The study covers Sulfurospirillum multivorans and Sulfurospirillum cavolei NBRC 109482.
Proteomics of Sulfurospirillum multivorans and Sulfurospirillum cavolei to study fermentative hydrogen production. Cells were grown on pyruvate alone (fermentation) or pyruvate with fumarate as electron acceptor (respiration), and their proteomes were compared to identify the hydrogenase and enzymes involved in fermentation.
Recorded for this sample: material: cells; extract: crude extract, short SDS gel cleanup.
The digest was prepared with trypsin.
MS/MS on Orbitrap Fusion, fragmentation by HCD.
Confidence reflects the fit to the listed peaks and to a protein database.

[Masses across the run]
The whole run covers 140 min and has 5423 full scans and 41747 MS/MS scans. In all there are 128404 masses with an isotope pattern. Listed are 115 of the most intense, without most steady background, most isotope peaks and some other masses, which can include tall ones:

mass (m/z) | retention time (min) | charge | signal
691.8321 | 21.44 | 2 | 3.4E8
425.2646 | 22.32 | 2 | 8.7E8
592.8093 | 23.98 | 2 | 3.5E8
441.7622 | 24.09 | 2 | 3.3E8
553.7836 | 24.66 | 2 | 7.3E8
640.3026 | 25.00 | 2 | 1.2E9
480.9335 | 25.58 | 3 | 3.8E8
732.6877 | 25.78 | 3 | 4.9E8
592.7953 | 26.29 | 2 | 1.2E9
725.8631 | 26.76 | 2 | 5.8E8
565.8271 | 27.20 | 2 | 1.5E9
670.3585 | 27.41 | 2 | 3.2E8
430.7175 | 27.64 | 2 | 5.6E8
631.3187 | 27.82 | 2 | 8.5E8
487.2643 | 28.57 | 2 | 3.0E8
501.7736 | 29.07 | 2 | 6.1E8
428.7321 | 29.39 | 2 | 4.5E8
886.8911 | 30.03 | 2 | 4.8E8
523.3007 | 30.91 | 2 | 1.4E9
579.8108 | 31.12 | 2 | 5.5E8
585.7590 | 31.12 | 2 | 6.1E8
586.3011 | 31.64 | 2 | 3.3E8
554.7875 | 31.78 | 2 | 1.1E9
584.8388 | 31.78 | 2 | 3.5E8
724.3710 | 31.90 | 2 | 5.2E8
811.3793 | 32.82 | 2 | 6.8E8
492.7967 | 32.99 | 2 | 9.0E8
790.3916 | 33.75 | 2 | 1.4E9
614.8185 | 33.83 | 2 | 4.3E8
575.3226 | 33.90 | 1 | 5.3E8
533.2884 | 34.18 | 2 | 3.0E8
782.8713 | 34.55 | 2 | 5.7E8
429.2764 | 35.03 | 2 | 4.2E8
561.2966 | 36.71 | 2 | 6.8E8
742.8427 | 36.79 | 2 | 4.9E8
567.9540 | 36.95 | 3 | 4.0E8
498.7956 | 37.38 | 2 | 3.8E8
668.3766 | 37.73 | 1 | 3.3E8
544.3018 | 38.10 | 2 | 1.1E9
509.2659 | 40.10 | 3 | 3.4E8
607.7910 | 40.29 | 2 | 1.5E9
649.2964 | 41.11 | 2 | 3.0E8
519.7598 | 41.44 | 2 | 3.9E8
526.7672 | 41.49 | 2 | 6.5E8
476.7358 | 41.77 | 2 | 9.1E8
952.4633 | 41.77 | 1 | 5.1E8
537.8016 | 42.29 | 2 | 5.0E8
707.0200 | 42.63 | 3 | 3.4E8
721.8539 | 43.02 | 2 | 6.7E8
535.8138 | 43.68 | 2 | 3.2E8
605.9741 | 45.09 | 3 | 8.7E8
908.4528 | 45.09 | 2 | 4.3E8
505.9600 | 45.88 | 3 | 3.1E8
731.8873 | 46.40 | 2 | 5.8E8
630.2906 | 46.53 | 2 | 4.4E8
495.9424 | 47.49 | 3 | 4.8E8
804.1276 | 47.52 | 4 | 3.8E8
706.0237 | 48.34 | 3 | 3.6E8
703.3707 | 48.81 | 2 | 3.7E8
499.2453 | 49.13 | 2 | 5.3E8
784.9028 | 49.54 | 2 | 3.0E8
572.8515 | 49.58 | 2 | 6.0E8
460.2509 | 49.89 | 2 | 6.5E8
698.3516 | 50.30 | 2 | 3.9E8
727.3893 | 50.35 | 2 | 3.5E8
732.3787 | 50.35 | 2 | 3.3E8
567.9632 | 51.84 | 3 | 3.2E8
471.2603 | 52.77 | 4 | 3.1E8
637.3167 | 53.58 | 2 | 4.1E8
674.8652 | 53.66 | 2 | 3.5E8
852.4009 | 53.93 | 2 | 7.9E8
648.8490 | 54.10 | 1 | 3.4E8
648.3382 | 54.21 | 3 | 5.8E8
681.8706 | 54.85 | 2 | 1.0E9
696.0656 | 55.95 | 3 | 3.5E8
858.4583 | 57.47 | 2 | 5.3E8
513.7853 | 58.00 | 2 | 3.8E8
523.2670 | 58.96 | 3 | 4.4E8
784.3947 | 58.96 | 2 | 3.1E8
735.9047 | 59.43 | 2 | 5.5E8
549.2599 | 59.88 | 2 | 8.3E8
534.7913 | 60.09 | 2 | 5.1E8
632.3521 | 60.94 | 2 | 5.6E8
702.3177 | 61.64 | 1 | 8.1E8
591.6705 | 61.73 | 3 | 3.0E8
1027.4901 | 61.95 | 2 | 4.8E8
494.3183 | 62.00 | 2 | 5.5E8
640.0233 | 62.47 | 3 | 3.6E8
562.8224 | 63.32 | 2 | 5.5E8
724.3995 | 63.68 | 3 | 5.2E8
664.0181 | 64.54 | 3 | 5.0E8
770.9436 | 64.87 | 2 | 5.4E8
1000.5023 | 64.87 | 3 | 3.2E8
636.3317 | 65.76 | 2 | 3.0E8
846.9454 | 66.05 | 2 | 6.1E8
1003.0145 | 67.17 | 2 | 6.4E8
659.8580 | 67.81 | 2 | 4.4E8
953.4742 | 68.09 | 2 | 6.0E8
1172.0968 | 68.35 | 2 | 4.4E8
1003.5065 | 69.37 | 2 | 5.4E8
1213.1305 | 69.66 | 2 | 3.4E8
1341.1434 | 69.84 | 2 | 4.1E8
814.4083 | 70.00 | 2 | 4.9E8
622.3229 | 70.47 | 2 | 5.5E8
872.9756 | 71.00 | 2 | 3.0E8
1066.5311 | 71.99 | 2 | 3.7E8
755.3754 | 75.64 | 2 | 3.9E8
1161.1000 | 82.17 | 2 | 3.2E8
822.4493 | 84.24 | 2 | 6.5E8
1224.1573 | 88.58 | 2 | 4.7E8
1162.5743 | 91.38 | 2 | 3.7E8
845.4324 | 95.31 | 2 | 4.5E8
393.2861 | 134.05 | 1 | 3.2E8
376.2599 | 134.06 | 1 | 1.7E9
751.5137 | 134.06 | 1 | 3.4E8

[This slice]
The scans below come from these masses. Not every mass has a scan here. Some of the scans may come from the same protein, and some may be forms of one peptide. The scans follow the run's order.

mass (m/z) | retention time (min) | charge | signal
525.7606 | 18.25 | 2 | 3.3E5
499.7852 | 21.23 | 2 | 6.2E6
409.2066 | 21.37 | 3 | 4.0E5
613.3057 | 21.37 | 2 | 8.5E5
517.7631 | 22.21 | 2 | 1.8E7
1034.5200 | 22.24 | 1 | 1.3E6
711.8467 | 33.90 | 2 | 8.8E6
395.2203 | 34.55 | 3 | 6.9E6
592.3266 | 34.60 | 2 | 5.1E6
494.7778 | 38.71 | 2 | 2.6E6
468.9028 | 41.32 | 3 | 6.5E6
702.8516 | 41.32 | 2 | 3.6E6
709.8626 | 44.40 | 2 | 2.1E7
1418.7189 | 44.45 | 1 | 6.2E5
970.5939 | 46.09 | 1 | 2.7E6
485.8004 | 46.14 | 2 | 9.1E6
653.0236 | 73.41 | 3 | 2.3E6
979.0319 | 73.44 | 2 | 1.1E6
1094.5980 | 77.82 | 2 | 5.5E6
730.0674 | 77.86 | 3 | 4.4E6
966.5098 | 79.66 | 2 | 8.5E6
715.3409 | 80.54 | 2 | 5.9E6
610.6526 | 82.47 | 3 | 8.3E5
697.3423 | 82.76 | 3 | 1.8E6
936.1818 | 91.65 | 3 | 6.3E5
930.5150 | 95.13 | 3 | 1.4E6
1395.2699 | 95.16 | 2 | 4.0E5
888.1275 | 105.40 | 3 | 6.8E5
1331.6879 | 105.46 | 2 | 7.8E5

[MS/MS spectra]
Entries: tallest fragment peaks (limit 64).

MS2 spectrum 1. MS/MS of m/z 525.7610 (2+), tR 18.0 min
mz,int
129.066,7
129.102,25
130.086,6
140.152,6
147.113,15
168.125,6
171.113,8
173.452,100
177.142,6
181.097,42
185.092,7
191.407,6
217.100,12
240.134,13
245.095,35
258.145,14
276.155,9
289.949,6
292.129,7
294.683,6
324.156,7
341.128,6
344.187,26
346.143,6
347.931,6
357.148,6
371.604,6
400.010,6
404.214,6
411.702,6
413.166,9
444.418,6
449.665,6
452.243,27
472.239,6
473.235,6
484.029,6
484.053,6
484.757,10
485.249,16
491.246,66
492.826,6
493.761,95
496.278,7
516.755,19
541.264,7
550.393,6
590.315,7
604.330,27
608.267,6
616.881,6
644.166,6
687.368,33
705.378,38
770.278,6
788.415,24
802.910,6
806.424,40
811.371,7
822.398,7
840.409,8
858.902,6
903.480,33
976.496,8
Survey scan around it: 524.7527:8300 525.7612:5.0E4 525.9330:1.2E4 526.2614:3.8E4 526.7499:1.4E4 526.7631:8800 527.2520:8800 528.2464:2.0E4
Putative IDs:
1. M(+15.99)PTTISQEK (prob. 0.99)
Protein: Bifunctional protein FolD (folD, A0AA86E200)
Peaks accounted for: 129.102 y1-H2O, 130.086 y1-NH3, 147.113 y1, 181.097 b2-CH4SO, 217.100 a2, 245.095 b2, 258.145 y2-H2O, 276.155 y2, 344.187 y6-H2O++, 346.143 b3, 404.214 y3, 452.243 y8++, 473.235 y4-H2O, 491.246 y4, 493.761 precursor-CH4SO++, 496.278 b5-CH4SO, 516.755 precursor-H2O++, 604.330 y5, 687.368 y6-H2O, 705.378 y6, 788.415 y7-H2O, 806.424 y7, 840.409 b8-CH4SO, 903.480 y8

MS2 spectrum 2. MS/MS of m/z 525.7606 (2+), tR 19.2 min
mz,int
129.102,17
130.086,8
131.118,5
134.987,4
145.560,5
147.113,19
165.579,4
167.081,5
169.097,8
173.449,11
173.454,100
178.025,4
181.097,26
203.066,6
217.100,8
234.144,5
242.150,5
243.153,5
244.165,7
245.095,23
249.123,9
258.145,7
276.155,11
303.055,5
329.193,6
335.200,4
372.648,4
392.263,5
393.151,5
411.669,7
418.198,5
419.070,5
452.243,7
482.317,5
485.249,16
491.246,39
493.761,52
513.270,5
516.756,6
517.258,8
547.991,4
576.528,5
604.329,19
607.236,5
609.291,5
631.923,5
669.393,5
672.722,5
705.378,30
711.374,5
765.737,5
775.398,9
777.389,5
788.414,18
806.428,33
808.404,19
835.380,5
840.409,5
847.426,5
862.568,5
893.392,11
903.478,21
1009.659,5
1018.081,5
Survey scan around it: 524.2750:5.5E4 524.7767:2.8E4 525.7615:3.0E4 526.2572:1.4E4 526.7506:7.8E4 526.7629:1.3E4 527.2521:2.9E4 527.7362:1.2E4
The same precursor as scan 1. Shared peaks include that scan's y1, y2, y4, y5, y6, y7, y8 and y8++.
Putative IDs:
1. M(+15.99)PTTISQEK (prob. 0.99)
Protein: Bifunctional protein FolD (folD, A0AA86E200)
Peaks accounted for: 129.102 y1-H2O, 130.086 y1-NH3, 147.113 y1, 181.097 b2-CH4SO, 217.100 a2, 245.095 b2, 258.145 y2-H2O, 276.155 y2, 452.243 y8++, 491.246 y4, 493.761 precursor-CH4SO++, 516.756 precursor-H2O++, 604.329 y5, 705.378 y6, 788.414 y7-H2O, 806.428 y7, 840.409 b8-CH4SO, 903.478 y8

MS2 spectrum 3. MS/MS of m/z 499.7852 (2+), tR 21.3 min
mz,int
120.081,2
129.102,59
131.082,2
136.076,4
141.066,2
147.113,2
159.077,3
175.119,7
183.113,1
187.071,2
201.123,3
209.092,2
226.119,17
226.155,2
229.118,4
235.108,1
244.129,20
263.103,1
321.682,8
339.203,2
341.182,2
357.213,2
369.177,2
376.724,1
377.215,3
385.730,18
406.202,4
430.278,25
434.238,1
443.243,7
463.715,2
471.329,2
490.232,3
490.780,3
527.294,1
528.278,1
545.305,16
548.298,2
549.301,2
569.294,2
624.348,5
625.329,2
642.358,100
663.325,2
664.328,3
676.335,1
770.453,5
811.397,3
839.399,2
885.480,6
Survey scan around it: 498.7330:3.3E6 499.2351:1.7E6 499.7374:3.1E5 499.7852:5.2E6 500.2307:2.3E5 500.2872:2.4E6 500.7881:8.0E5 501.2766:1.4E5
Putative IDs: none found

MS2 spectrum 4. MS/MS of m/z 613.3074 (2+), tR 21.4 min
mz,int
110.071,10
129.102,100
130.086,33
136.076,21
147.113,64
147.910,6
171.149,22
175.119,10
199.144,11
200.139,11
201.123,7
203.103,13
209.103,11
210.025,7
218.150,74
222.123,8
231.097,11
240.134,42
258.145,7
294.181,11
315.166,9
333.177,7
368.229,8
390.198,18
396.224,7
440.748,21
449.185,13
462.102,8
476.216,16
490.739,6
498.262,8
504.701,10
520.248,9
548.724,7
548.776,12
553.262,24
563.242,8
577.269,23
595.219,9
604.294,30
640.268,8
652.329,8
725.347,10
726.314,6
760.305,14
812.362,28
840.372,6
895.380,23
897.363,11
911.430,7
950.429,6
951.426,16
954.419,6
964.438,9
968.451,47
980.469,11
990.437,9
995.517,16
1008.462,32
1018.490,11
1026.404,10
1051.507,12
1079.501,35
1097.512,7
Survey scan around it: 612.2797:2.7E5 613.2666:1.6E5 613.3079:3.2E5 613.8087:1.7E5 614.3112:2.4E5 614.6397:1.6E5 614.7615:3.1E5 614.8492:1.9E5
Putative IDs:
1. TEDERYTLAK (prob. 0.99)
Protein: Lipid A biosynthesis lauroyl acyltransferase (SMUL_2490, A0AA86E0B0)
Peaks accounted for: 129.102 y1-H2O, 130.086 y1-NH3, 136.076 imm(Y), 147.113 y1, 200.139 y2-H2O, 201.123 y2-NH3, 203.103 a2, 218.150 y2, 231.097 b2, 440.748 y7++, 498.262 y8++, 895.380 b7, 980.469 a8, 995.517 y8, 1008.462 b8, 1051.507 a9, 1079.501 b9
Further peaks fit a co-eluting peptide: GTHTDGANQNDGGTSEFK [z=3] - 294.181 y2, 640.268 b7, 725.347 y7, 840.372 y8, 954.419 y9

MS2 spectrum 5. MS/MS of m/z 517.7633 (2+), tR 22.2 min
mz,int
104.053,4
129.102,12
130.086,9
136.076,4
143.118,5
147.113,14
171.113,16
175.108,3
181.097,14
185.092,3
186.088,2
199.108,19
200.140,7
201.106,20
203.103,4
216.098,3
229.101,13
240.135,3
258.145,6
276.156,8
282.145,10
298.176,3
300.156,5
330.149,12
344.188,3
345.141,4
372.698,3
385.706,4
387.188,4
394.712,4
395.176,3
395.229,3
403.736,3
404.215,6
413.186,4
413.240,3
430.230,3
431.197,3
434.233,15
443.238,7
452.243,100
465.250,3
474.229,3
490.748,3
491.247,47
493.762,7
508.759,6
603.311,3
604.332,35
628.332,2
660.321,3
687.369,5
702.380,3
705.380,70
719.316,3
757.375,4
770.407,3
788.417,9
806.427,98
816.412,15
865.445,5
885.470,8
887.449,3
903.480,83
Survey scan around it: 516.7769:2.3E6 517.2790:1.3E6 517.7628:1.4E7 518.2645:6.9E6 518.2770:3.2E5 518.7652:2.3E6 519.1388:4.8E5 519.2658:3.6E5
Relative to scan 2, this peptide measures about 15.99 Da lighter. The peaks in common include that scan's y1, y2, y4, y5, y6, y7, y8 and y8++. Moved by the same mass: scan 2's b2 to 229.101.
Putative IDs:
1. MPTTISQEK (prob. 0.99)
Protein: Bifunctional protein FolD (folD, A0AA86E200)
Peaks accounted for: 104.053 imm(M), 129.102 y1-H2O, 130.086 y1-NH3, 147.113 y1, 171.113 internal PT-CO, 175.108 internal TT-CO, 181.097 internal PT-H2O, 185.092 internal TT-H2O, 199.108 internal PT, 201.106 a2, 203.103 internal TT, 216.098 internal SQ, 229.101 b2, 258.145 y2-H2O, 276.156 y2, 282.145 internal PTT-H2O, 300.156 internal PTT, 330.149 b3, 344.188 y6-H2O++, 345.141 internal SQE, 387.188 y3-NH3, 394.712 y7-H2O++, 404.215 y3, 413.186 b4-H2O, 413.240 internal PTTI, 430.230 internal TISQ, 431.197 b4, 443.238 y8-H2O++, 452.243 y8++, 491.247 y4, 508.759 precursor-H2O++, 604.332 y5, 628.332 internal PTTISQ, 687.369 y6-H2O, 705.380 y6, 788.417 y7-H2O, 806.427 y7, 885.470 y8-H2O, 903.480 y8

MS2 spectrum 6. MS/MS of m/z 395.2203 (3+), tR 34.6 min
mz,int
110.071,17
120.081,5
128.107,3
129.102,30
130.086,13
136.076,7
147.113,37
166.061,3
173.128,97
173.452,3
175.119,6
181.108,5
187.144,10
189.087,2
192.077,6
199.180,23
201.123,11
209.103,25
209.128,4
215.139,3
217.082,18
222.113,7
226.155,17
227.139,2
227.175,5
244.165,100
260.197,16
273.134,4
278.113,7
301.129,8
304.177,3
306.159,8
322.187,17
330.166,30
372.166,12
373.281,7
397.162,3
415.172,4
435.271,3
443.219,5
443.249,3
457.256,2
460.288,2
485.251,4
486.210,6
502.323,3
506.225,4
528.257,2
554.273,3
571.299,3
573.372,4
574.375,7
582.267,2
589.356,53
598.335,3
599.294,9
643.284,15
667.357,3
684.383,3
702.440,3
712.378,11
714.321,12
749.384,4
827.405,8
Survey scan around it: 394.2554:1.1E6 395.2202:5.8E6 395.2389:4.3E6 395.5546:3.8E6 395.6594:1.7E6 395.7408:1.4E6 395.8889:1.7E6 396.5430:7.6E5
Putative IDs:
1. LLAHYNIDPK (prob. 0.99)
Protein: Bifunctional protein FolD (folD, A0AA86E200)
Peaks accounted for: 110.071 imm(H), 129.102 y1-H2O, 130.086 y1-NH3, 136.076 imm(Y), 147.113 y1, 199.180 a2, 226.155 y2-H2O, 227.139 y2-NH3, 227.175 b2, 244.165 y2, 322.187 internal LAH, 372.166 internal AHY, 415.172 internal HYN, 435.271 b4, 485.251 internal LAHY, 486.210 internal AHYN, 506.225 internal YNID, 528.257 internal HYNI, 598.335 b5, 684.383 a6, 712.378 b6, 749.384 y6

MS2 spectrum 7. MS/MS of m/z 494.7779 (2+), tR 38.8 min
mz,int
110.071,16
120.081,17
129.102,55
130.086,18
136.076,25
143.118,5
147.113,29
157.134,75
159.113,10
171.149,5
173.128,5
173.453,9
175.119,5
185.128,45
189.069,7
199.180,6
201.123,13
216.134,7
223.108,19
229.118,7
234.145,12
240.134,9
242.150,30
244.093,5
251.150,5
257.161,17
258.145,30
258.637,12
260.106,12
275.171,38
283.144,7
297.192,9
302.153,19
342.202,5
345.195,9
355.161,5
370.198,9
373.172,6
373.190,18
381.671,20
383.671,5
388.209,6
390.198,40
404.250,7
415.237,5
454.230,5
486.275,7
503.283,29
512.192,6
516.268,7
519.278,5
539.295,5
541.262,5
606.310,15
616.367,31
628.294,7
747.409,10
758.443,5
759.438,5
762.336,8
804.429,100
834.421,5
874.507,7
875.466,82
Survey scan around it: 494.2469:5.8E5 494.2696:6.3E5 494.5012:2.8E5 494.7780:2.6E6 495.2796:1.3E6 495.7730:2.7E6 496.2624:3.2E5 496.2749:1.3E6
Putative IDs:
1. IAGMLIDQK (prob. 0.99)
Protein: Lipid A biosynthesis lauroyl acyltransferase (SMUL_2490, A0AA86E0B0)
Peaks accounted for: 129.102 y1-H2O, 130.086 y1-NH3, 147.113 y1, 157.134 a2, 185.128 b2, 189.069 internal GM, 201.123 internal ID-CO, 229.118 internal ID, 242.150 b3, 244.093 internal DQ, 257.161 y2-H2O, 258.145 y2-NH3, 260.106 internal AGM, 275.171 y2, 302.153 internal GML, 342.202 internal LID, 345.195 a4, 373.172 y3-NH3, 373.190 b4, 390.198 y3, 415.237 internal GMLI, 486.275 b5, 503.283 y4, 616.367 y5, 747.409 y6, 804.429 y7, 875.466 y8

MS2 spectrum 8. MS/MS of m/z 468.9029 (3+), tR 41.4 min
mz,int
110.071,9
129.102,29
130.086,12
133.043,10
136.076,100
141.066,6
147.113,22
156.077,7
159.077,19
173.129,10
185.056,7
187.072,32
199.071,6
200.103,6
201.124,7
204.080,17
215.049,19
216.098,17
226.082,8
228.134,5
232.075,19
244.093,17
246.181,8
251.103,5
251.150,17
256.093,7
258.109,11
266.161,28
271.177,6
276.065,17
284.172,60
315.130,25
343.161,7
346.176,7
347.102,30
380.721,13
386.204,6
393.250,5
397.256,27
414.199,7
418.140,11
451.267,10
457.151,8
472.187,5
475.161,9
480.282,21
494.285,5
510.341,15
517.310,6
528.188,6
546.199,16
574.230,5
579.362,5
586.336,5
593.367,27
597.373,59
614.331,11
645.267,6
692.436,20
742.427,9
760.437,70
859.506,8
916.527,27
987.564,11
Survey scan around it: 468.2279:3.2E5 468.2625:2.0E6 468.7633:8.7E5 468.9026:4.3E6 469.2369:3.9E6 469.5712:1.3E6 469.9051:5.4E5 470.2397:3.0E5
Putative IDs:
1. AC(+57.02)DAAGVYSIIHK (prob. 0.99)
Protein: Bifunctional protein FolD (folD, A0AA86E200)
Peaks accounted for: 110.071 imm(H), 129.102 y1-H2O, 130.086 y1-NH3, 133.043 imm(C(cam)), 136.076 imm(Y), 147.113 y1, 159.077 internal DA-CO, 173.129 internal SI-CO, 187.072 internal DA, 200.103 internal AAG, 201.124 internal SI, 204.080 a2, 228.134 internal AGV, 232.075 b2, 251.103 internal YS, 251.150 internal IH, 258.109 internal DAA, 266.161 y2-H2O, 276.065 internal C(+57.02)D, 284.172 y2, 315.130 internal DAAG, 347.102 b3, 380.721 y6++, 397.256 y3, 418.140 b4, 451.267 internal SIIH, 494.285 y9++, 510.341 y4, 528.188 b6-H2O, 546.199 b6, 579.362 y5-H2O, 597.373 y5, 645.267 b7, 742.427 y6-H2O, 760.437 y6, 859.506 y7, 916.527 y8, 987.564 y9

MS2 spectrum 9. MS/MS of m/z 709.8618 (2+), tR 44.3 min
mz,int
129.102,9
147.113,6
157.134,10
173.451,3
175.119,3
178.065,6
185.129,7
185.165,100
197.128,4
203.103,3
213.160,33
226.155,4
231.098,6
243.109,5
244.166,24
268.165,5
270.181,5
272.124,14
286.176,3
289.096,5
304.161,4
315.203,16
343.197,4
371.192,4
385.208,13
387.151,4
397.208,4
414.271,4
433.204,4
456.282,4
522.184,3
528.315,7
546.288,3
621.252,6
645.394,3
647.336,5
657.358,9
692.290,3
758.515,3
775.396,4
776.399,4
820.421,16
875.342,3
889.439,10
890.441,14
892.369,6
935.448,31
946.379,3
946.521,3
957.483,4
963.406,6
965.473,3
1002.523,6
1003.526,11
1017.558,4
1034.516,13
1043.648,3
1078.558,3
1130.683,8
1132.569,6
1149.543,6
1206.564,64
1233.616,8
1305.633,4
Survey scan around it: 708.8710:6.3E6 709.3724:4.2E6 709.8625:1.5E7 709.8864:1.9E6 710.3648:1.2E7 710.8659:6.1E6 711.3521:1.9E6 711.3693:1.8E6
Putative IDs:
1. LVGDVDYENVAPK (prob. 0.99)
Protein: Bifunctional protein FolD (folD, A0AA86E200)
Peaks accounted for: 129.102 y1-H2O, 147.113 y1, 185.165 a2, 213.160 b2, 226.155 y2-H2O, 244.166 y2, 268.165 internal VAP, 270.181 b3, 272.124 internal VGD, 315.203 y3, 371.192 internal VGDV, 385.208 b4, 387.151 internal GDVD, 414.271 y4, 522.184 internal DYEN, 528.315 y5, 657.358 y6, 820.421 y7, 935.448 y8, 1034.516 y9, 1149.543 y10, 1206.564 y11, 1305.633 y12

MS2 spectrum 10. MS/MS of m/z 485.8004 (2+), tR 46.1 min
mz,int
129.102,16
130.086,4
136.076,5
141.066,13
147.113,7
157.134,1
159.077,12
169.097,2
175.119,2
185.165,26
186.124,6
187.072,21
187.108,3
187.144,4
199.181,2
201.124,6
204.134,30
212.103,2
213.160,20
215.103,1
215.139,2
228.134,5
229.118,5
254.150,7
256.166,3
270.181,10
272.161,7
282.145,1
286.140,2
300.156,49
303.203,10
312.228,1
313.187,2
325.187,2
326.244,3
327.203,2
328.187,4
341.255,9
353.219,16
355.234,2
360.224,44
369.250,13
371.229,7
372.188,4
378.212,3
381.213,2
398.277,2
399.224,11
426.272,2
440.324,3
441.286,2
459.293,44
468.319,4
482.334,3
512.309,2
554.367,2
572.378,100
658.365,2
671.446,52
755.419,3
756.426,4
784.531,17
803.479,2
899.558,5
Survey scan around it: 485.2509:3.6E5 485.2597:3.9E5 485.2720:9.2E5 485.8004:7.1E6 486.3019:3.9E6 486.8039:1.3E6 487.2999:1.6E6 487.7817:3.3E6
Putative IDs:
1. ADLVIVGVGK (prob. 0.99)
Protein: Bifunctional protein FolD (folD, A0AA86E200)
Peaks accounted for: 129.102 y1-H2O, 130.086 y1-NH3, 147.113 y1, 159.077 a2, 185.165 internal LV-CO, 186.124 y2-H2O, 187.072 b2, 187.108 y2-NH3, 201.124 internal DL-CO, 204.134 y2, 213.160 internal LV, 229.118 internal DL, 256.166 internal VGV, 270.181 internal IVG, 272.161 a3, 282.145 b3-H2O, 300.156 b3, 303.203 y3, 312.228 internal VIV, 313.187 internal VGVG, 326.244 internal LVI, 328.187 internal DLV, 360.224 y4, 369.250 internal VIVG, 371.229 a4, 381.213 b4-H2O, 399.224 b4, 459.293 y5, 512.309 b5, 572.378 y6, 671.446 y7, 784.531 y8, 899.558 y9

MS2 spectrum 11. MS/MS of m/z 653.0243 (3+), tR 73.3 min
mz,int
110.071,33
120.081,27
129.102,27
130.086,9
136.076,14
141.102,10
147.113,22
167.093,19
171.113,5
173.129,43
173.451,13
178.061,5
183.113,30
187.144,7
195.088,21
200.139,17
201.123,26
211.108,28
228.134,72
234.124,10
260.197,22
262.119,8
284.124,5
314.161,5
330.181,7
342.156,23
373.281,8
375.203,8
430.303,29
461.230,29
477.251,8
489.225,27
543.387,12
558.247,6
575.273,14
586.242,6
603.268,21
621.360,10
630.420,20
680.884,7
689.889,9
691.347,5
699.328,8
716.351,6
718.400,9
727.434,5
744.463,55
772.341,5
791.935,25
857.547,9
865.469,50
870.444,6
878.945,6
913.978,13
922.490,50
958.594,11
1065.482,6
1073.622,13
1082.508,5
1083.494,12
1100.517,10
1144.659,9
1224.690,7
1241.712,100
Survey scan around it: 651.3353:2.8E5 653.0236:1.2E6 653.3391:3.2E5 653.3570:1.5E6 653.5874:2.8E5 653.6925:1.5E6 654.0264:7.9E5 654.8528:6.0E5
Putative IDs:
1. INFFGHPADTINSIGLLK (prob. 0.99)
Protein: Lipid A biosynthesis lauroyl acyltransferase (SMUL_2490, A0AA86E0B0)
Peaks accounted for: 110.071 imm(H), 120.081 imm(F), 129.102 y1-H2O, 130.086 y1-NH3, 147.113 y1, 167.093 internal GH-CO, 171.113 internal IG, 173.129 internal SI-CO, 183.113 internal SI-H2O, 187.144 y3++, 195.088 internal GH, 200.139 a2, 201.123 internal SI, 211.108 b2-NH3, 228.134 b2, 234.124 internal NF-CO, 260.197 y2, 262.119 internal NF, 284.124 internal PAD, 342.156 internal FGH, 373.281 y3, 375.203 b3, 430.303 y4, 489.225 internal FFGH, 543.387 y5, 621.360 y12++, 630.420 y6, 680.884 y13-H2O++, 689.889 y13++, 699.328 b6-NH3, 716.351 b6, 718.400 y14++, 727.434 y7-NH3, 744.463 y7, 791.935 y15++, 857.547 y8, 865.469 y16++, 913.978 y17-NH3++, 922.490 y17++, 958.594 y9, 1073.622 y10, 1082.508 b10-H2O, 1083.494 b10-NH3, 1100.517 b10, 1144.659 y11, 1224.690 y12-NH3, 1241.712 y12

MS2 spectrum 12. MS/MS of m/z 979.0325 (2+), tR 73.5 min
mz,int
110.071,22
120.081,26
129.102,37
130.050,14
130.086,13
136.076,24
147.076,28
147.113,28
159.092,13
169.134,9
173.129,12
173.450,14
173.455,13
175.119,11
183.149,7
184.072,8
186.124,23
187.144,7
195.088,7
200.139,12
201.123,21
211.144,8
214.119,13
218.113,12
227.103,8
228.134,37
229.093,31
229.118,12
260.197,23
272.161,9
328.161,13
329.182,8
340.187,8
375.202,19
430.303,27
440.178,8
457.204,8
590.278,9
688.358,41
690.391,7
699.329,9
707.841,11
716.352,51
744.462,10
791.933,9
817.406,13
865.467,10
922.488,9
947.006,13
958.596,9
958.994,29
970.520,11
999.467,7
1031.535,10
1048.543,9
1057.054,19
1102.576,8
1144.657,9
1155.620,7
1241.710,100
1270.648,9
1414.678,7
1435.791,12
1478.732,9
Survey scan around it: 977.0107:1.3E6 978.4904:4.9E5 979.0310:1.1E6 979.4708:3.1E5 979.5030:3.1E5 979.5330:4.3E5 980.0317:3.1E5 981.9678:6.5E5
The same neutral mass as scan 11, in a different charge state and at about the same time. Shared peaks include that scan's y4, y7, y9, y11, y12, y15++, y16++ and y17++.
Putative IDs:
1. INFFGHPADTINSIGLLK (prob. 0.99)
Protein: Lipid A biosynthesis lauroyl acyltransferase (SMUL_2490, A0AA86E0B0)
Peaks accounted for: 110.071 imm(H), 120.081 imm(F), 129.102 y1-H2O, 130.086 y1-NH3, 147.113 y1, 173.129 internal SI-CO, 195.088 internal GH, 200.139 a2, 201.123 internal SI, 228.134 b2, 260.197 y2, 329.182 internal TIN, 375.202 b3, 430.303 y4, 688.358 a6, 699.329 b6-NH3, 707.841 b13++, 716.352 b6, 744.462 y7, 791.933 y15++, 865.467 y16++, 922.488 y17++, 958.596 y9, 970.520 precursor-NH3++, 999.467 b9, 1144.657 y11, 1241.710 y12, 1414.678 b13, 1435.791 y14

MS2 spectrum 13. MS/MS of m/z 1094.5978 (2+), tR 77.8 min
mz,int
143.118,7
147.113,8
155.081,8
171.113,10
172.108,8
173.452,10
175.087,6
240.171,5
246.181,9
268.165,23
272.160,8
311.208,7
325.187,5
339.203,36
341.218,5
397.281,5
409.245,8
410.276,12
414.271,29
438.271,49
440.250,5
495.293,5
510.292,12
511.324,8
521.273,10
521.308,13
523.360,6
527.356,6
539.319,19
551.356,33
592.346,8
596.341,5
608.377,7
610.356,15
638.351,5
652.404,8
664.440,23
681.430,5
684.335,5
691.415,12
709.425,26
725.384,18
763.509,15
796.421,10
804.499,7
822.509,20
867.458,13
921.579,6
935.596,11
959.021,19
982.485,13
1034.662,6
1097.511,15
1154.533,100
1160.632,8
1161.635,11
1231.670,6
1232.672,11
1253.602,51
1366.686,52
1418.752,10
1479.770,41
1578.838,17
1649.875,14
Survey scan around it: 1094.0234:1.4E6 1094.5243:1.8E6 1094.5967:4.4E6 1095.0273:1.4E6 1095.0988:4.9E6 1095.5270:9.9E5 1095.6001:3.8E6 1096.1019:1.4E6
Putative IDs:
1. GITPGLAVILVGDDAASQTYVK (prob. 0.99)
Protein: Bifunctional protein FolD (folD, A0AA86E200)
Peaks accounted for: 143.118 a2, 147.113 y1, 155.081 internal PG, 171.113 b2, 246.181 y2, 268.165 internal PGL, 272.160 b3, 339.203 internal PGLA, 341.218 internal GLAV, 397.281 internal LAVI, 409.245 y3, 438.271 internal PGLAV, 510.292 y4, 511.324 a6, 521.308 b6-H2O, 539.319 b6, 551.356 internal PGLAVI, 592.346 b7-H2O, 610.356 b7, 638.351 y5, 681.430 a8, 691.415 b8-H2O, 709.425 b8, 725.384 y6, 796.421 y7, 804.499 b9-H2O, 822.509 b9, 867.458 y8, 935.596 b10, 959.021 y19++, 982.485 y9, 1034.662 b11, 1097.511 y10, 1154.533 y11, 1253.602 y12, 1366.686 y13, 1479.770 y14, 1578.838 y15, 1649.875 y16

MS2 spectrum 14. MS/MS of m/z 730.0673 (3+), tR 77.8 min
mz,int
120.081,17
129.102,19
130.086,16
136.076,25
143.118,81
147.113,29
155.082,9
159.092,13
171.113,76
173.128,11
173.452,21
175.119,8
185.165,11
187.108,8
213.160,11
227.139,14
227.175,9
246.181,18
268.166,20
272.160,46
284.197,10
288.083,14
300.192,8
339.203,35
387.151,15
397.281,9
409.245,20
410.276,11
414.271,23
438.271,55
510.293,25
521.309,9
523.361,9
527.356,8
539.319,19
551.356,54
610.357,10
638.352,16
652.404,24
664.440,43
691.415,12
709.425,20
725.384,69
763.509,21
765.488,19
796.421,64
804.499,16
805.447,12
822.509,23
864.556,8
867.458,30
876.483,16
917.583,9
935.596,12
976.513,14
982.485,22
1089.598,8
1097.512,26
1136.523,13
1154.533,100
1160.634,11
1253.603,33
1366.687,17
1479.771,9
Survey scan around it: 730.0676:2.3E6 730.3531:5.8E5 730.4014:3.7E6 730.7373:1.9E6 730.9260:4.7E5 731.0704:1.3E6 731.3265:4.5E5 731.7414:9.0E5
Same neutral mass as scan 13, in a different charge state and at about the same time. The peaks in common include scan 13's y7, y8, y9, y10, y11, y12, y13 and y14.
Putative IDs:
1. GITPGLAVILVGDDAASQTYVK (prob. 0.99)
Protein: Bifunctional protein FolD (folD, A0AA86E200)
Peaks accounted for: 129.102 y1-H2O, 130.086 y1-NH3, 136.076 imm(Y), 143.118 a2, 147.113 y1, 155.082 internal PG, 171.113 b2, 185.165 internal VI-CO, 213.160 internal VI, 227.175 internal IL, 246.181 y2, 268.166 internal PGL, 272.160 b3, 284.197 internal LAV, 288.083 internal GDD, 339.203 internal PGLA, 387.151 internal VGDD, 397.281 internal LAVI, 409.245 y3, 438.271 internal PGLAV, 510.293 y4, 521.309 b6-H2O, 539.319 b6, 551.356 internal PGLAVI, 610.357 b7, 638.352 y5, 691.415 b8-H2O, 709.425 b8, 725.384 y6, 796.421 y7, 804.499 b9-H2O, 822.509 b9, 867.458 y8, 917.583 b10-H2O, 935.596 b10, 982.485 y9, 1097.512 y10, 1136.523 y11-H2O, 1154.533 y11, 1253.603 y12, 1366.687 y13, 1479.771 y14

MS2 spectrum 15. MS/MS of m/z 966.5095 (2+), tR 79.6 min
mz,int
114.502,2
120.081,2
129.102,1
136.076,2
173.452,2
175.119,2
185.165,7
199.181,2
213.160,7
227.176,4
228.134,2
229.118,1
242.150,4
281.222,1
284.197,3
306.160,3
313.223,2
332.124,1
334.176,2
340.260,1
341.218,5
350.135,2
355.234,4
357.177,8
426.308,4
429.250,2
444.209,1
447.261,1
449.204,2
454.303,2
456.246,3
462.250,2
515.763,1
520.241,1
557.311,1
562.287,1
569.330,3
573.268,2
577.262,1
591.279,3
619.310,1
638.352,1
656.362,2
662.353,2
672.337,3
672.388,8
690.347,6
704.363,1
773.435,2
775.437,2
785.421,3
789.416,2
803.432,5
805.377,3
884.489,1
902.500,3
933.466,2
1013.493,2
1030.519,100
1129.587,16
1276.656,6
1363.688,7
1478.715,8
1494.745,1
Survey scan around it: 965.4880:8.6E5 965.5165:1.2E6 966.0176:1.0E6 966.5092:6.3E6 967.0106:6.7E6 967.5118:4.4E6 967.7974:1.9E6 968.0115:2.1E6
Putative IDs:
1. LVAGLDSFVPC(+57.02)TPLGVMR (prob. 0.99)
Protein: Bifunctional protein FolD (folD, A0AA86E200)
Peaks accounted for: 120.081 imm(F), 175.119 y1, 185.165 a2, 213.160 b2, 228.134 internal VAG, 229.118 internal LD, 242.150 internal AGL, 284.197 b3, 306.160 y2, 313.223 a4, 332.124 internal DSF-H2O, 334.176 internal SFV, 341.218 b4, 350.135 internal DSF, 357.177 internal AGLD, 426.308 a5, 449.204 internal DSFV, 454.303 b5, 462.250 y4, 515.763 y9++, 569.330 b6, 638.352 b7-H2O, 656.362 b7, 672.388 y6, 773.435 y7, 775.437 a8, 785.421 b8-H2O, 803.432 b8, 884.489 b9-H2O, 902.500 b9, 933.466 y8, 1013.493 y9-NH3, 1030.519 y9, 1129.587 y10, 1276.656 y11, 1363.688 y12, 1478.715 y13

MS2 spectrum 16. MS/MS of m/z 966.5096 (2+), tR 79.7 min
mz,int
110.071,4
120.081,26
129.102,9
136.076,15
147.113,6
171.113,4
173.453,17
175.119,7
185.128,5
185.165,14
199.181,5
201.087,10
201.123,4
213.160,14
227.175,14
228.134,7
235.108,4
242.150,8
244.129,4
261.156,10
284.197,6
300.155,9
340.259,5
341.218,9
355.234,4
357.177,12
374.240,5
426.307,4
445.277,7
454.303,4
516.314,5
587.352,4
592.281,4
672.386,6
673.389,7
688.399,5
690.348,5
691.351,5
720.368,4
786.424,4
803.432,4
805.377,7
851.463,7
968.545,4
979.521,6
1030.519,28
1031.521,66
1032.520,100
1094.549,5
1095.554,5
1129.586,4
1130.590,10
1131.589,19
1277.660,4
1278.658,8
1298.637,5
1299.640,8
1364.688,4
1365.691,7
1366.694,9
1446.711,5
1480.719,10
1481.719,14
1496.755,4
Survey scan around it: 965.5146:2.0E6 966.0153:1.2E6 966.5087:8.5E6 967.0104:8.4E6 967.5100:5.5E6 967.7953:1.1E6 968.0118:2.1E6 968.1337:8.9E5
The same precursor as scan 15 and at about the same time. Shared peaks include scan 15's b3, b4, b5, b8, y1, y6, y9 and y10.
Putative IDs:
1. LVAGLDSFVPC(+57.02)TPLGVMR (prob. 0.90)
Protein: Bifunctional protein FolD (folD, A0AA86E200)
Peaks accounted for: 120.081 imm(F), 175.119 y1, 185.165 a2, 213.160 b2, 284.197 b3, 341.218 b4, 426.307 a5, 454.303 b5, 672.386 y6, 803.432 b8, 1030.519 y9, 1129.586 y10
Further peaks fit a co-eluting peptide: EAVFYGTGTTAGSNVFGFDGAYTAAAINK [z=3] - 147.113 y1, 201.087 b2, 261.156 y2, 300.155 b3, 374.240 y3, 445.277 y4, 516.314 y5, 587.352 y6, 688.399 y7, 851.463 y8, 979.521 y10, 1094.549 y11, 1298.637 y13

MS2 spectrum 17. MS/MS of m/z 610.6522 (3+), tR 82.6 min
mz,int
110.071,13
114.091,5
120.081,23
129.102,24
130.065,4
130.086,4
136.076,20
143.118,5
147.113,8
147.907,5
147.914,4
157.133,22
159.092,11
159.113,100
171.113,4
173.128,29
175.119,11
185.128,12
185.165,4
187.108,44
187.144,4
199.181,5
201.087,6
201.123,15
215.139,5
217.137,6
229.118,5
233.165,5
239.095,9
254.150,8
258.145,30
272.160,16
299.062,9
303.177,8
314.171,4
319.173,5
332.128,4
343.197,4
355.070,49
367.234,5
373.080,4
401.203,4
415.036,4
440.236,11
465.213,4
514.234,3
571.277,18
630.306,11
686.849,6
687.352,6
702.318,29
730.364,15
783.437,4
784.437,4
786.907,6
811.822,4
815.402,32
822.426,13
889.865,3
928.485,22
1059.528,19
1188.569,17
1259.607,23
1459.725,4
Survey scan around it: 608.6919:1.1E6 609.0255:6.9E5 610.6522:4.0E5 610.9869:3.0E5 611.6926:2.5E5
Putative IDs:
1. SVAISIAEMLLMMHQR (prob. 0.99)
Protein: Lipid A biosynthesis lauroyl acyltransferase (SMUL_2490, A0AA86E0B0)
Peaks accounted for: 110.071 imm(H), 143.118 internal VA-CO, 157.133 internal AI-CO, 159.113 a2, 171.113 internal VA, 173.128 internal IS-CO, 175.119 y1, 185.128 internal AI, 187.108 b2, 201.087 internal AE, 201.123 internal IS, 254.150 internal AIS-H2O, 258.145 b3, 272.160 internal AIS, 303.177 y2, 314.171 internal IAE, 332.128 internal AEM, 401.203 internal SIAE, 440.236 y3, 571.277 y4, 630.306 y10++, 686.849 y11++, 687.352 y11++ 13C, 702.318 y5, 730.364 y12++, 786.907 y13++, 815.402 y6, 822.426 y14++, 928.485 y7, 1059.528 y8, 1188.569 y9, 1259.607 y10, 1459.725 y12

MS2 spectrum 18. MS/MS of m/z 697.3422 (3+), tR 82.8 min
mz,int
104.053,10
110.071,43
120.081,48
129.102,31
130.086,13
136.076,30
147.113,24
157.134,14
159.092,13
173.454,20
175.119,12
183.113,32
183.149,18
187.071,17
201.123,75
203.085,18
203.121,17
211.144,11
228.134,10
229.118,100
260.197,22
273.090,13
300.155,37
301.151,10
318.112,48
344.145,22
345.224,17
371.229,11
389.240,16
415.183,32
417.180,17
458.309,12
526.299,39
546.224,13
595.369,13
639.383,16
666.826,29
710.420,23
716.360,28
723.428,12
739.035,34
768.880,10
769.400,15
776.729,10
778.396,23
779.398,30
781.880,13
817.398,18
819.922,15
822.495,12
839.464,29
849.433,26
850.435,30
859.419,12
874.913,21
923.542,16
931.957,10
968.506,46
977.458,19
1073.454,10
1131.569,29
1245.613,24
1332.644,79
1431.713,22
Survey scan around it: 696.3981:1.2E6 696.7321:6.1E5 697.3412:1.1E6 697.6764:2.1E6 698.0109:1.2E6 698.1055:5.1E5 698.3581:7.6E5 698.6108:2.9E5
Putative IDs:
1. LDIDAMVSNYEEALHELK (prob. 0.99)
Protein: Lipid A biosynthesis lauroyl acyltransferase (SMUL_2490, A0AA86E0B0)
Peaks accounted for: 104.053 imm(M), 110.071 imm(H), 129.102 y1-H2O, 130.086 y1-NH3, 136.076 imm(Y), 147.113 y1, 187.071 internal DA, 201.123 a2, 203.085 internal AM, 229.118 b2, 260.197 y2, 300.155 internal IDA, 301.151 internal VSN, 318.112 internal DAM, 344.145 internal DID, 371.229 y3-H2O, 389.240 y3, 415.183 internal DIDA, 417.180 internal DAMV, 526.299 y4, 639.383 y5, 666.826 y11++, 710.420 y6, 716.360 y12++, 781.880 y13++, 817.398 y14++, 839.464 y7, 874.913 y15++, 968.506 y8, 1131.569 y9, 1245.613 y10, 1332.644 y11, 1431.713 y12

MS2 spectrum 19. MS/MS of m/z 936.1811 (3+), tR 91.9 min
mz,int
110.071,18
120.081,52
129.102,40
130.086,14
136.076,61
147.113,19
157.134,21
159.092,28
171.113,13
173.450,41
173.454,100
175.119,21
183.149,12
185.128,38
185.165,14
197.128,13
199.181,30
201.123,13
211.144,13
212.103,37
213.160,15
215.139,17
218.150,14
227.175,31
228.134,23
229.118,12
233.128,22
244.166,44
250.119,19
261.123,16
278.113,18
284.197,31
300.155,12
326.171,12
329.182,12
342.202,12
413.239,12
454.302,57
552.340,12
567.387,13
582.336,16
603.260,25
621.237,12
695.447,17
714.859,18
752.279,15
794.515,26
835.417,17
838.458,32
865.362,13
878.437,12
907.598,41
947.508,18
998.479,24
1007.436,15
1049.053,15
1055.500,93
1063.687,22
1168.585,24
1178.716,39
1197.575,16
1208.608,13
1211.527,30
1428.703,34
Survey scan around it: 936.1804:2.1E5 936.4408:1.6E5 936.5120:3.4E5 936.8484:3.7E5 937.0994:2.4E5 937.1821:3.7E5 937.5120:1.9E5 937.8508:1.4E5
Putative IDs:
1. ILETIM(+15.99)MINNNPNIDGVLVQLPLPK with an M+1 precursor (prob. 0.45)
2. ILETIMM(+15.99)INNNPNIDGVLVQLPLPK with an M+1 precursor (prob. 0.40)
These differ only in where the modification sits.
Protein: Bifunctional protein FolD (folD, A0AA86E200)
Peaks accounted for, taking the likeliest candidate: 129.102 y1-H2O, 130.086 y1-NH3, 147.113 y1, 199.181 a2, 227.175 b2, 244.166 y2, 284.197 y5++, 454.302 y4, 552.340 b5-H2O, 567.387 y5, 695.447 y6, 794.515 y7, 907.598 y8, 1063.687 y10, 1178.716 y11

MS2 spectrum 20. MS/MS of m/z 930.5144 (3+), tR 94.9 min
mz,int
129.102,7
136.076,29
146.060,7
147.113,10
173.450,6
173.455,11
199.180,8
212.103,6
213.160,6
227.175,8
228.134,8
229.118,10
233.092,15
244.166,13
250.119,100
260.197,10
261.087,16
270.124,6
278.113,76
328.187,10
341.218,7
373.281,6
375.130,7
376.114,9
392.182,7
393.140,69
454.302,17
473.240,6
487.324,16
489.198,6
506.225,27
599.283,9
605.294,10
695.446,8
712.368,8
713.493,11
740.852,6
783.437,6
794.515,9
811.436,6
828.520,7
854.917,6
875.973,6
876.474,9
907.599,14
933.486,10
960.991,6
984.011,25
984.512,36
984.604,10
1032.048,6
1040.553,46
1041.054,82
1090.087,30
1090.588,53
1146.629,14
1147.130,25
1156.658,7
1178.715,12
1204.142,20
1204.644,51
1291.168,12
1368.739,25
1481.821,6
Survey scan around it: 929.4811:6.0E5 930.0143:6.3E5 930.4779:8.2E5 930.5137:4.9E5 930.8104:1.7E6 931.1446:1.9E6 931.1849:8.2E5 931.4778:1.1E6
Putative IDs:
1. ILETIMMINNNPNIDGVLVQLPLPK (prob. 0.90)
Protein: Bifunctional protein FolD (folD, A0AA86E200)
Peaks accounted for: 129.102 y1-H2O, 147.113 y1, 199.180 a2, 227.175 b2, 244.166 y2, 454.302 y4, 695.446 y6, 794.515 y7, 907.599 y8, 1178.715 y11

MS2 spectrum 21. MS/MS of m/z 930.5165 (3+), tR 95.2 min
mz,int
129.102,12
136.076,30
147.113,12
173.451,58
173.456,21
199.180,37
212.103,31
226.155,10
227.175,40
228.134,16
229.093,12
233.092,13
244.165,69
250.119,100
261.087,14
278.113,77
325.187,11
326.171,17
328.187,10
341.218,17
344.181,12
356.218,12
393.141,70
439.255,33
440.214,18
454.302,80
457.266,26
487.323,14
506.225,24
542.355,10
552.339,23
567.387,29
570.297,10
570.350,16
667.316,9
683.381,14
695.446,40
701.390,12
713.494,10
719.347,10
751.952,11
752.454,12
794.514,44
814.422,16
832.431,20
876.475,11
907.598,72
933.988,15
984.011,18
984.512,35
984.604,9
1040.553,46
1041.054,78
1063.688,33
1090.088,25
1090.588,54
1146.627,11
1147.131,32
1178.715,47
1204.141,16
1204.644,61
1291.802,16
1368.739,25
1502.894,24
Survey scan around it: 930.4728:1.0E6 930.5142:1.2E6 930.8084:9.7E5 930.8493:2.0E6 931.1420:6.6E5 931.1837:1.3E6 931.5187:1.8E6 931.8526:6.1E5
The same precursor as scan 20 and at about the same time. The peaks in common include scan 20's b2, y1, y2, y4, y6, y7, y8 and y11.
Putative IDs:
1. ILETIMMINNNPNIDGVLVQLPLPK (prob. 0.99)
Protein: Bifunctional protein FolD (folD, A0AA86E200)
Peaks accounted for: 129.102 y1-H2O, 147.113 y1, 199.180 a2, 212.103 internal NP, 226.155 y2-H2O, 227.175 b2, 228.134 internal IN, 229.093 internal NN, 244.165 y2, 325.187 internal PNI, 326.171 internal LET-H2O, 341.218 internal LVQ, 344.181 internal LET, 356.218 b3, 439.255 b4-H2O, 440.214 internal PNID, 454.302 y4, 457.266 b4, 542.355 a5, 552.339 b5-H2O, 567.387 y5, 570.350 b5, 683.381 b6-H2O, 695.446 y6, 701.390 b6, 751.952 y14++, 752.454 y14++ 13C, 794.514 y7, 814.422 b7-H2O, 832.431 b7, 907.598 y8, 1063.688 y10, 1178.715 y11, 1291.802 y12, 1502.894 y14

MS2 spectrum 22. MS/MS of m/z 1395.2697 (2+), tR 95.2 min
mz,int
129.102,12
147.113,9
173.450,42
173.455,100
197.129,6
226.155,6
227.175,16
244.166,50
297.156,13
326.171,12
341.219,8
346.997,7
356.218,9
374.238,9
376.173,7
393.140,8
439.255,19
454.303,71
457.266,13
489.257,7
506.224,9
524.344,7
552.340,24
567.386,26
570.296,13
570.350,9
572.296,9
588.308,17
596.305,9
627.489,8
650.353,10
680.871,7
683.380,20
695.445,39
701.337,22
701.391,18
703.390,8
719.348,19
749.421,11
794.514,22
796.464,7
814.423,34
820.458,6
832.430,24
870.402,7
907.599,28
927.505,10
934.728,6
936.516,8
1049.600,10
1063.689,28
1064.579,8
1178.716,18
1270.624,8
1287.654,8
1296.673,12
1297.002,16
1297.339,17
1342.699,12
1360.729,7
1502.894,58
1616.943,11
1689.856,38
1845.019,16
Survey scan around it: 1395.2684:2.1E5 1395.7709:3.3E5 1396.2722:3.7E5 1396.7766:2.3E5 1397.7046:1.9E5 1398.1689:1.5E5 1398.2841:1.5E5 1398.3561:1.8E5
Same neutral mass as scan 21, at another charge and at about the same time. Recurring here: scan 21's y4, y5, y6, y7, y8, y10, y11 and y14.
Putative IDs:
1. ILETIMMINNNPNIDGVLVQLPLPK (prob. 0.99)
Protein: Bifunctional protein FolD (folD, A0AA86E200)
Peaks accounted for: 129.102 y1-H2O, 147.113 y1, 226.155 y2-H2O, 227.175 b2, 244.166 y2, 341.219 internal LVQ, 356.218 b3, 376.173 internal IMM, 439.255 b4-H2O, 454.303 y4, 457.266 b4, 489.257 internal IMMI, 552.340 b5-H2O, 567.386 y5, 570.350 b5, 596.305 internal PNIDGV, 683.380 b6-H2O, 695.445 y6, 701.391 b6, 794.514 y7, 814.423 b7-H2O, 832.430 b7, 907.599 y8, 927.505 b8-H2O, 1063.689 y10, 1178.716 y11, 1270.624 b11-NH3, 1287.654 b11, 1502.894 y14, 1616.943 y15, 1845.019 y17

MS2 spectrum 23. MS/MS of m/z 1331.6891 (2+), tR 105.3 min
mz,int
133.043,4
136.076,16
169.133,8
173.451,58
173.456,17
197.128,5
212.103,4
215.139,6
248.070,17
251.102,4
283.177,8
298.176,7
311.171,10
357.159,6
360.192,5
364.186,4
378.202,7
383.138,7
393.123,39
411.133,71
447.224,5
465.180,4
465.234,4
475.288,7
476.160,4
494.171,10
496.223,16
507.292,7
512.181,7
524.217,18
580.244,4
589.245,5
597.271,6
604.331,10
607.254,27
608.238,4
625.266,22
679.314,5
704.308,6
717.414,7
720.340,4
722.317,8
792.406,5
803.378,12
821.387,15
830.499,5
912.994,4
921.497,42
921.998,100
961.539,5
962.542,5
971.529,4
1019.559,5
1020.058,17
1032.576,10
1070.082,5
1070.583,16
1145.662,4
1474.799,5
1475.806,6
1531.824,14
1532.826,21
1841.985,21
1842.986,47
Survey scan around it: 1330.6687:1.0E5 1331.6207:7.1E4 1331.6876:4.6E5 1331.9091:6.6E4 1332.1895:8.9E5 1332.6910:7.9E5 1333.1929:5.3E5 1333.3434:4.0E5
Putative IDs:
1. C(+57.02)SYITPVPGGVGPMTIAMLLENTIK (prob. 0.99)
Protein: Bifunctional protein FolD (folD, A0AA86E200)
Peaks accounted for: 133.043 a1, 136.076 imm(Y), 169.133 internal PV-CO, 197.128 internal PV, 212.103 internal PGG, 215.139 internal IT, 248.070 b2, 251.102 internal SY, 298.176 internal TPV, 311.171 internal VPGG, 360.192 internal YIT-H2O, 364.186 internal SYI, 378.202 internal YIT, 383.138 a3, 393.123 b3-H2O, 411.133 b3, 465.234 internal SYIT, 475.288 y4, 496.223 a4, 507.292 internal PVPGGV, 524.217 b4, 597.271 a5, 604.331 y5, 607.254 b5-H2O, 625.266 b5, 704.308 b6-H2O, 717.414 y6, 722.317 b6, 803.378 b7-H2O, 821.387 b7, 830.499 y7, 921.497 y18++, 961.539 y8, 962.542 y8 13C, 1019.559 y20++, 1032.576 y9, 1070.082 y21++, 1145.662 y10, 1474.799 y13, 1475.806 y13 13C, 1531.824 y14, 1532.826 y14 13C, 1841.985 y18

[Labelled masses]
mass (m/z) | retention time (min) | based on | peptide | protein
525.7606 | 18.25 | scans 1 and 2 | M(+15.99)PTTISQEK | folD
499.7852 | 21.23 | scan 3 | not assigned | -
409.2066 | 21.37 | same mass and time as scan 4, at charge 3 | TEDERYTLAK | Lipid A biosynthesis lauroyl acyltransferase (A0AA86E0B0)
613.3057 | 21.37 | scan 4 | TEDERYTLAK | Lipid A biosynthesis lauroyl acyltransferase (A0AA86E0B0)
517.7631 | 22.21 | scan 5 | MPTTISQEK | folD
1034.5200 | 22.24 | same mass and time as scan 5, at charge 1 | MPTTISQEK | folD
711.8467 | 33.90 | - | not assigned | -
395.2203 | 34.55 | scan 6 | LLAHYNIDPK | folD
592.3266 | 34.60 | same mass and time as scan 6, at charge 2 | LLAHYNIDPK | folD
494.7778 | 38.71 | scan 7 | IAGMLIDQK | Lipid A biosynthesis lauroyl acyltransferase (A0AA86E0B0)
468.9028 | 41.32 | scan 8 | AC(+57.02)DAAGVYSIIHK | folD
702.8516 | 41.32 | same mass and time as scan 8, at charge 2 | AC(+57.02)DAAGVYSIIHK | folD
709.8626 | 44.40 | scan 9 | LVGDVDYENVAPK | folD
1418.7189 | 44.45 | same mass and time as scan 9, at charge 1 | LVGDVDYENVAPK | folD
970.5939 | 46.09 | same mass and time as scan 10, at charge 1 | ADLVIVGVGK | folD
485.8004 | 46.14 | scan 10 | ADLVIVGVGK | folD
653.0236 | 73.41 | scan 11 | INFFGHPADTINSIGLLK | Lipid A biosynthesis lauroyl acyltransferase (A0AA86E0B0)
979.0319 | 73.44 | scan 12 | INFFGHPADTINSIGLLK | Lipid A biosynthesis lauroyl acyltransferase (A0AA86E0B0)
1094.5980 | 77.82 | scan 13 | GITPGLAVILVGDDAASQTYVK | folD
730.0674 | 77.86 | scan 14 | GITPGLAVILVGDDAASQTYVK | folD
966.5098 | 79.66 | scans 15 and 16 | LVAGLDSFVPC(+57.02)TPLGVMR | folD
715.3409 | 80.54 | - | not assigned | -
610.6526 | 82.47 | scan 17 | SVAISIAEMLLMMHQR | Lipid A biosynthesis lauroyl acyltransferase (A0AA86E0B0)
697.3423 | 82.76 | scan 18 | LDIDAMVSNYEEALHELK | Lipid A biosynthesis lauroyl acyltransferase (A0AA86E0B0)
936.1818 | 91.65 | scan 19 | ILETIM(+15.99)MINNNPNIDGVLVQLPLPK with an M+1 precursor (site uncertain) | folD
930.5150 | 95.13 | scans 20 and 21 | ILETIMMINNNPNIDGVLVQLPLPK | folD
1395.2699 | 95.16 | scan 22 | ILETIMMINNNPNIDGVLVQLPLPK | folD
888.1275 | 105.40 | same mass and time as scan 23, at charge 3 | C(+57.02)SYITPVPGGVGPMTIAMLLENTIK | folD
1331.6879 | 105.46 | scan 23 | C(+57.02)SYITPVPGGVGPMTIAMLLENTIK | folD

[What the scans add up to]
- Scans 1, 2, 5, 6, 8, 9, 10, 13, 14, 15, 16, 19, 20, 21, 22 and 23: 9 peptides of Bifunctional protein FolD (folD, A0AA86E200). These scans cover residues 28-49, 54-100, 128-155, 200-209 and 237-274 of its 280 residues.
- Scans 4, 7, 11, 12, 17 and 18: 5 peptides of Lipid A biosynthesis lauroyl acyltransferase (SMUL_2490, A0AA86E0B0). These scans cover residues 59-68, 73-106, 187-195 and 204-221 of its 296 residues.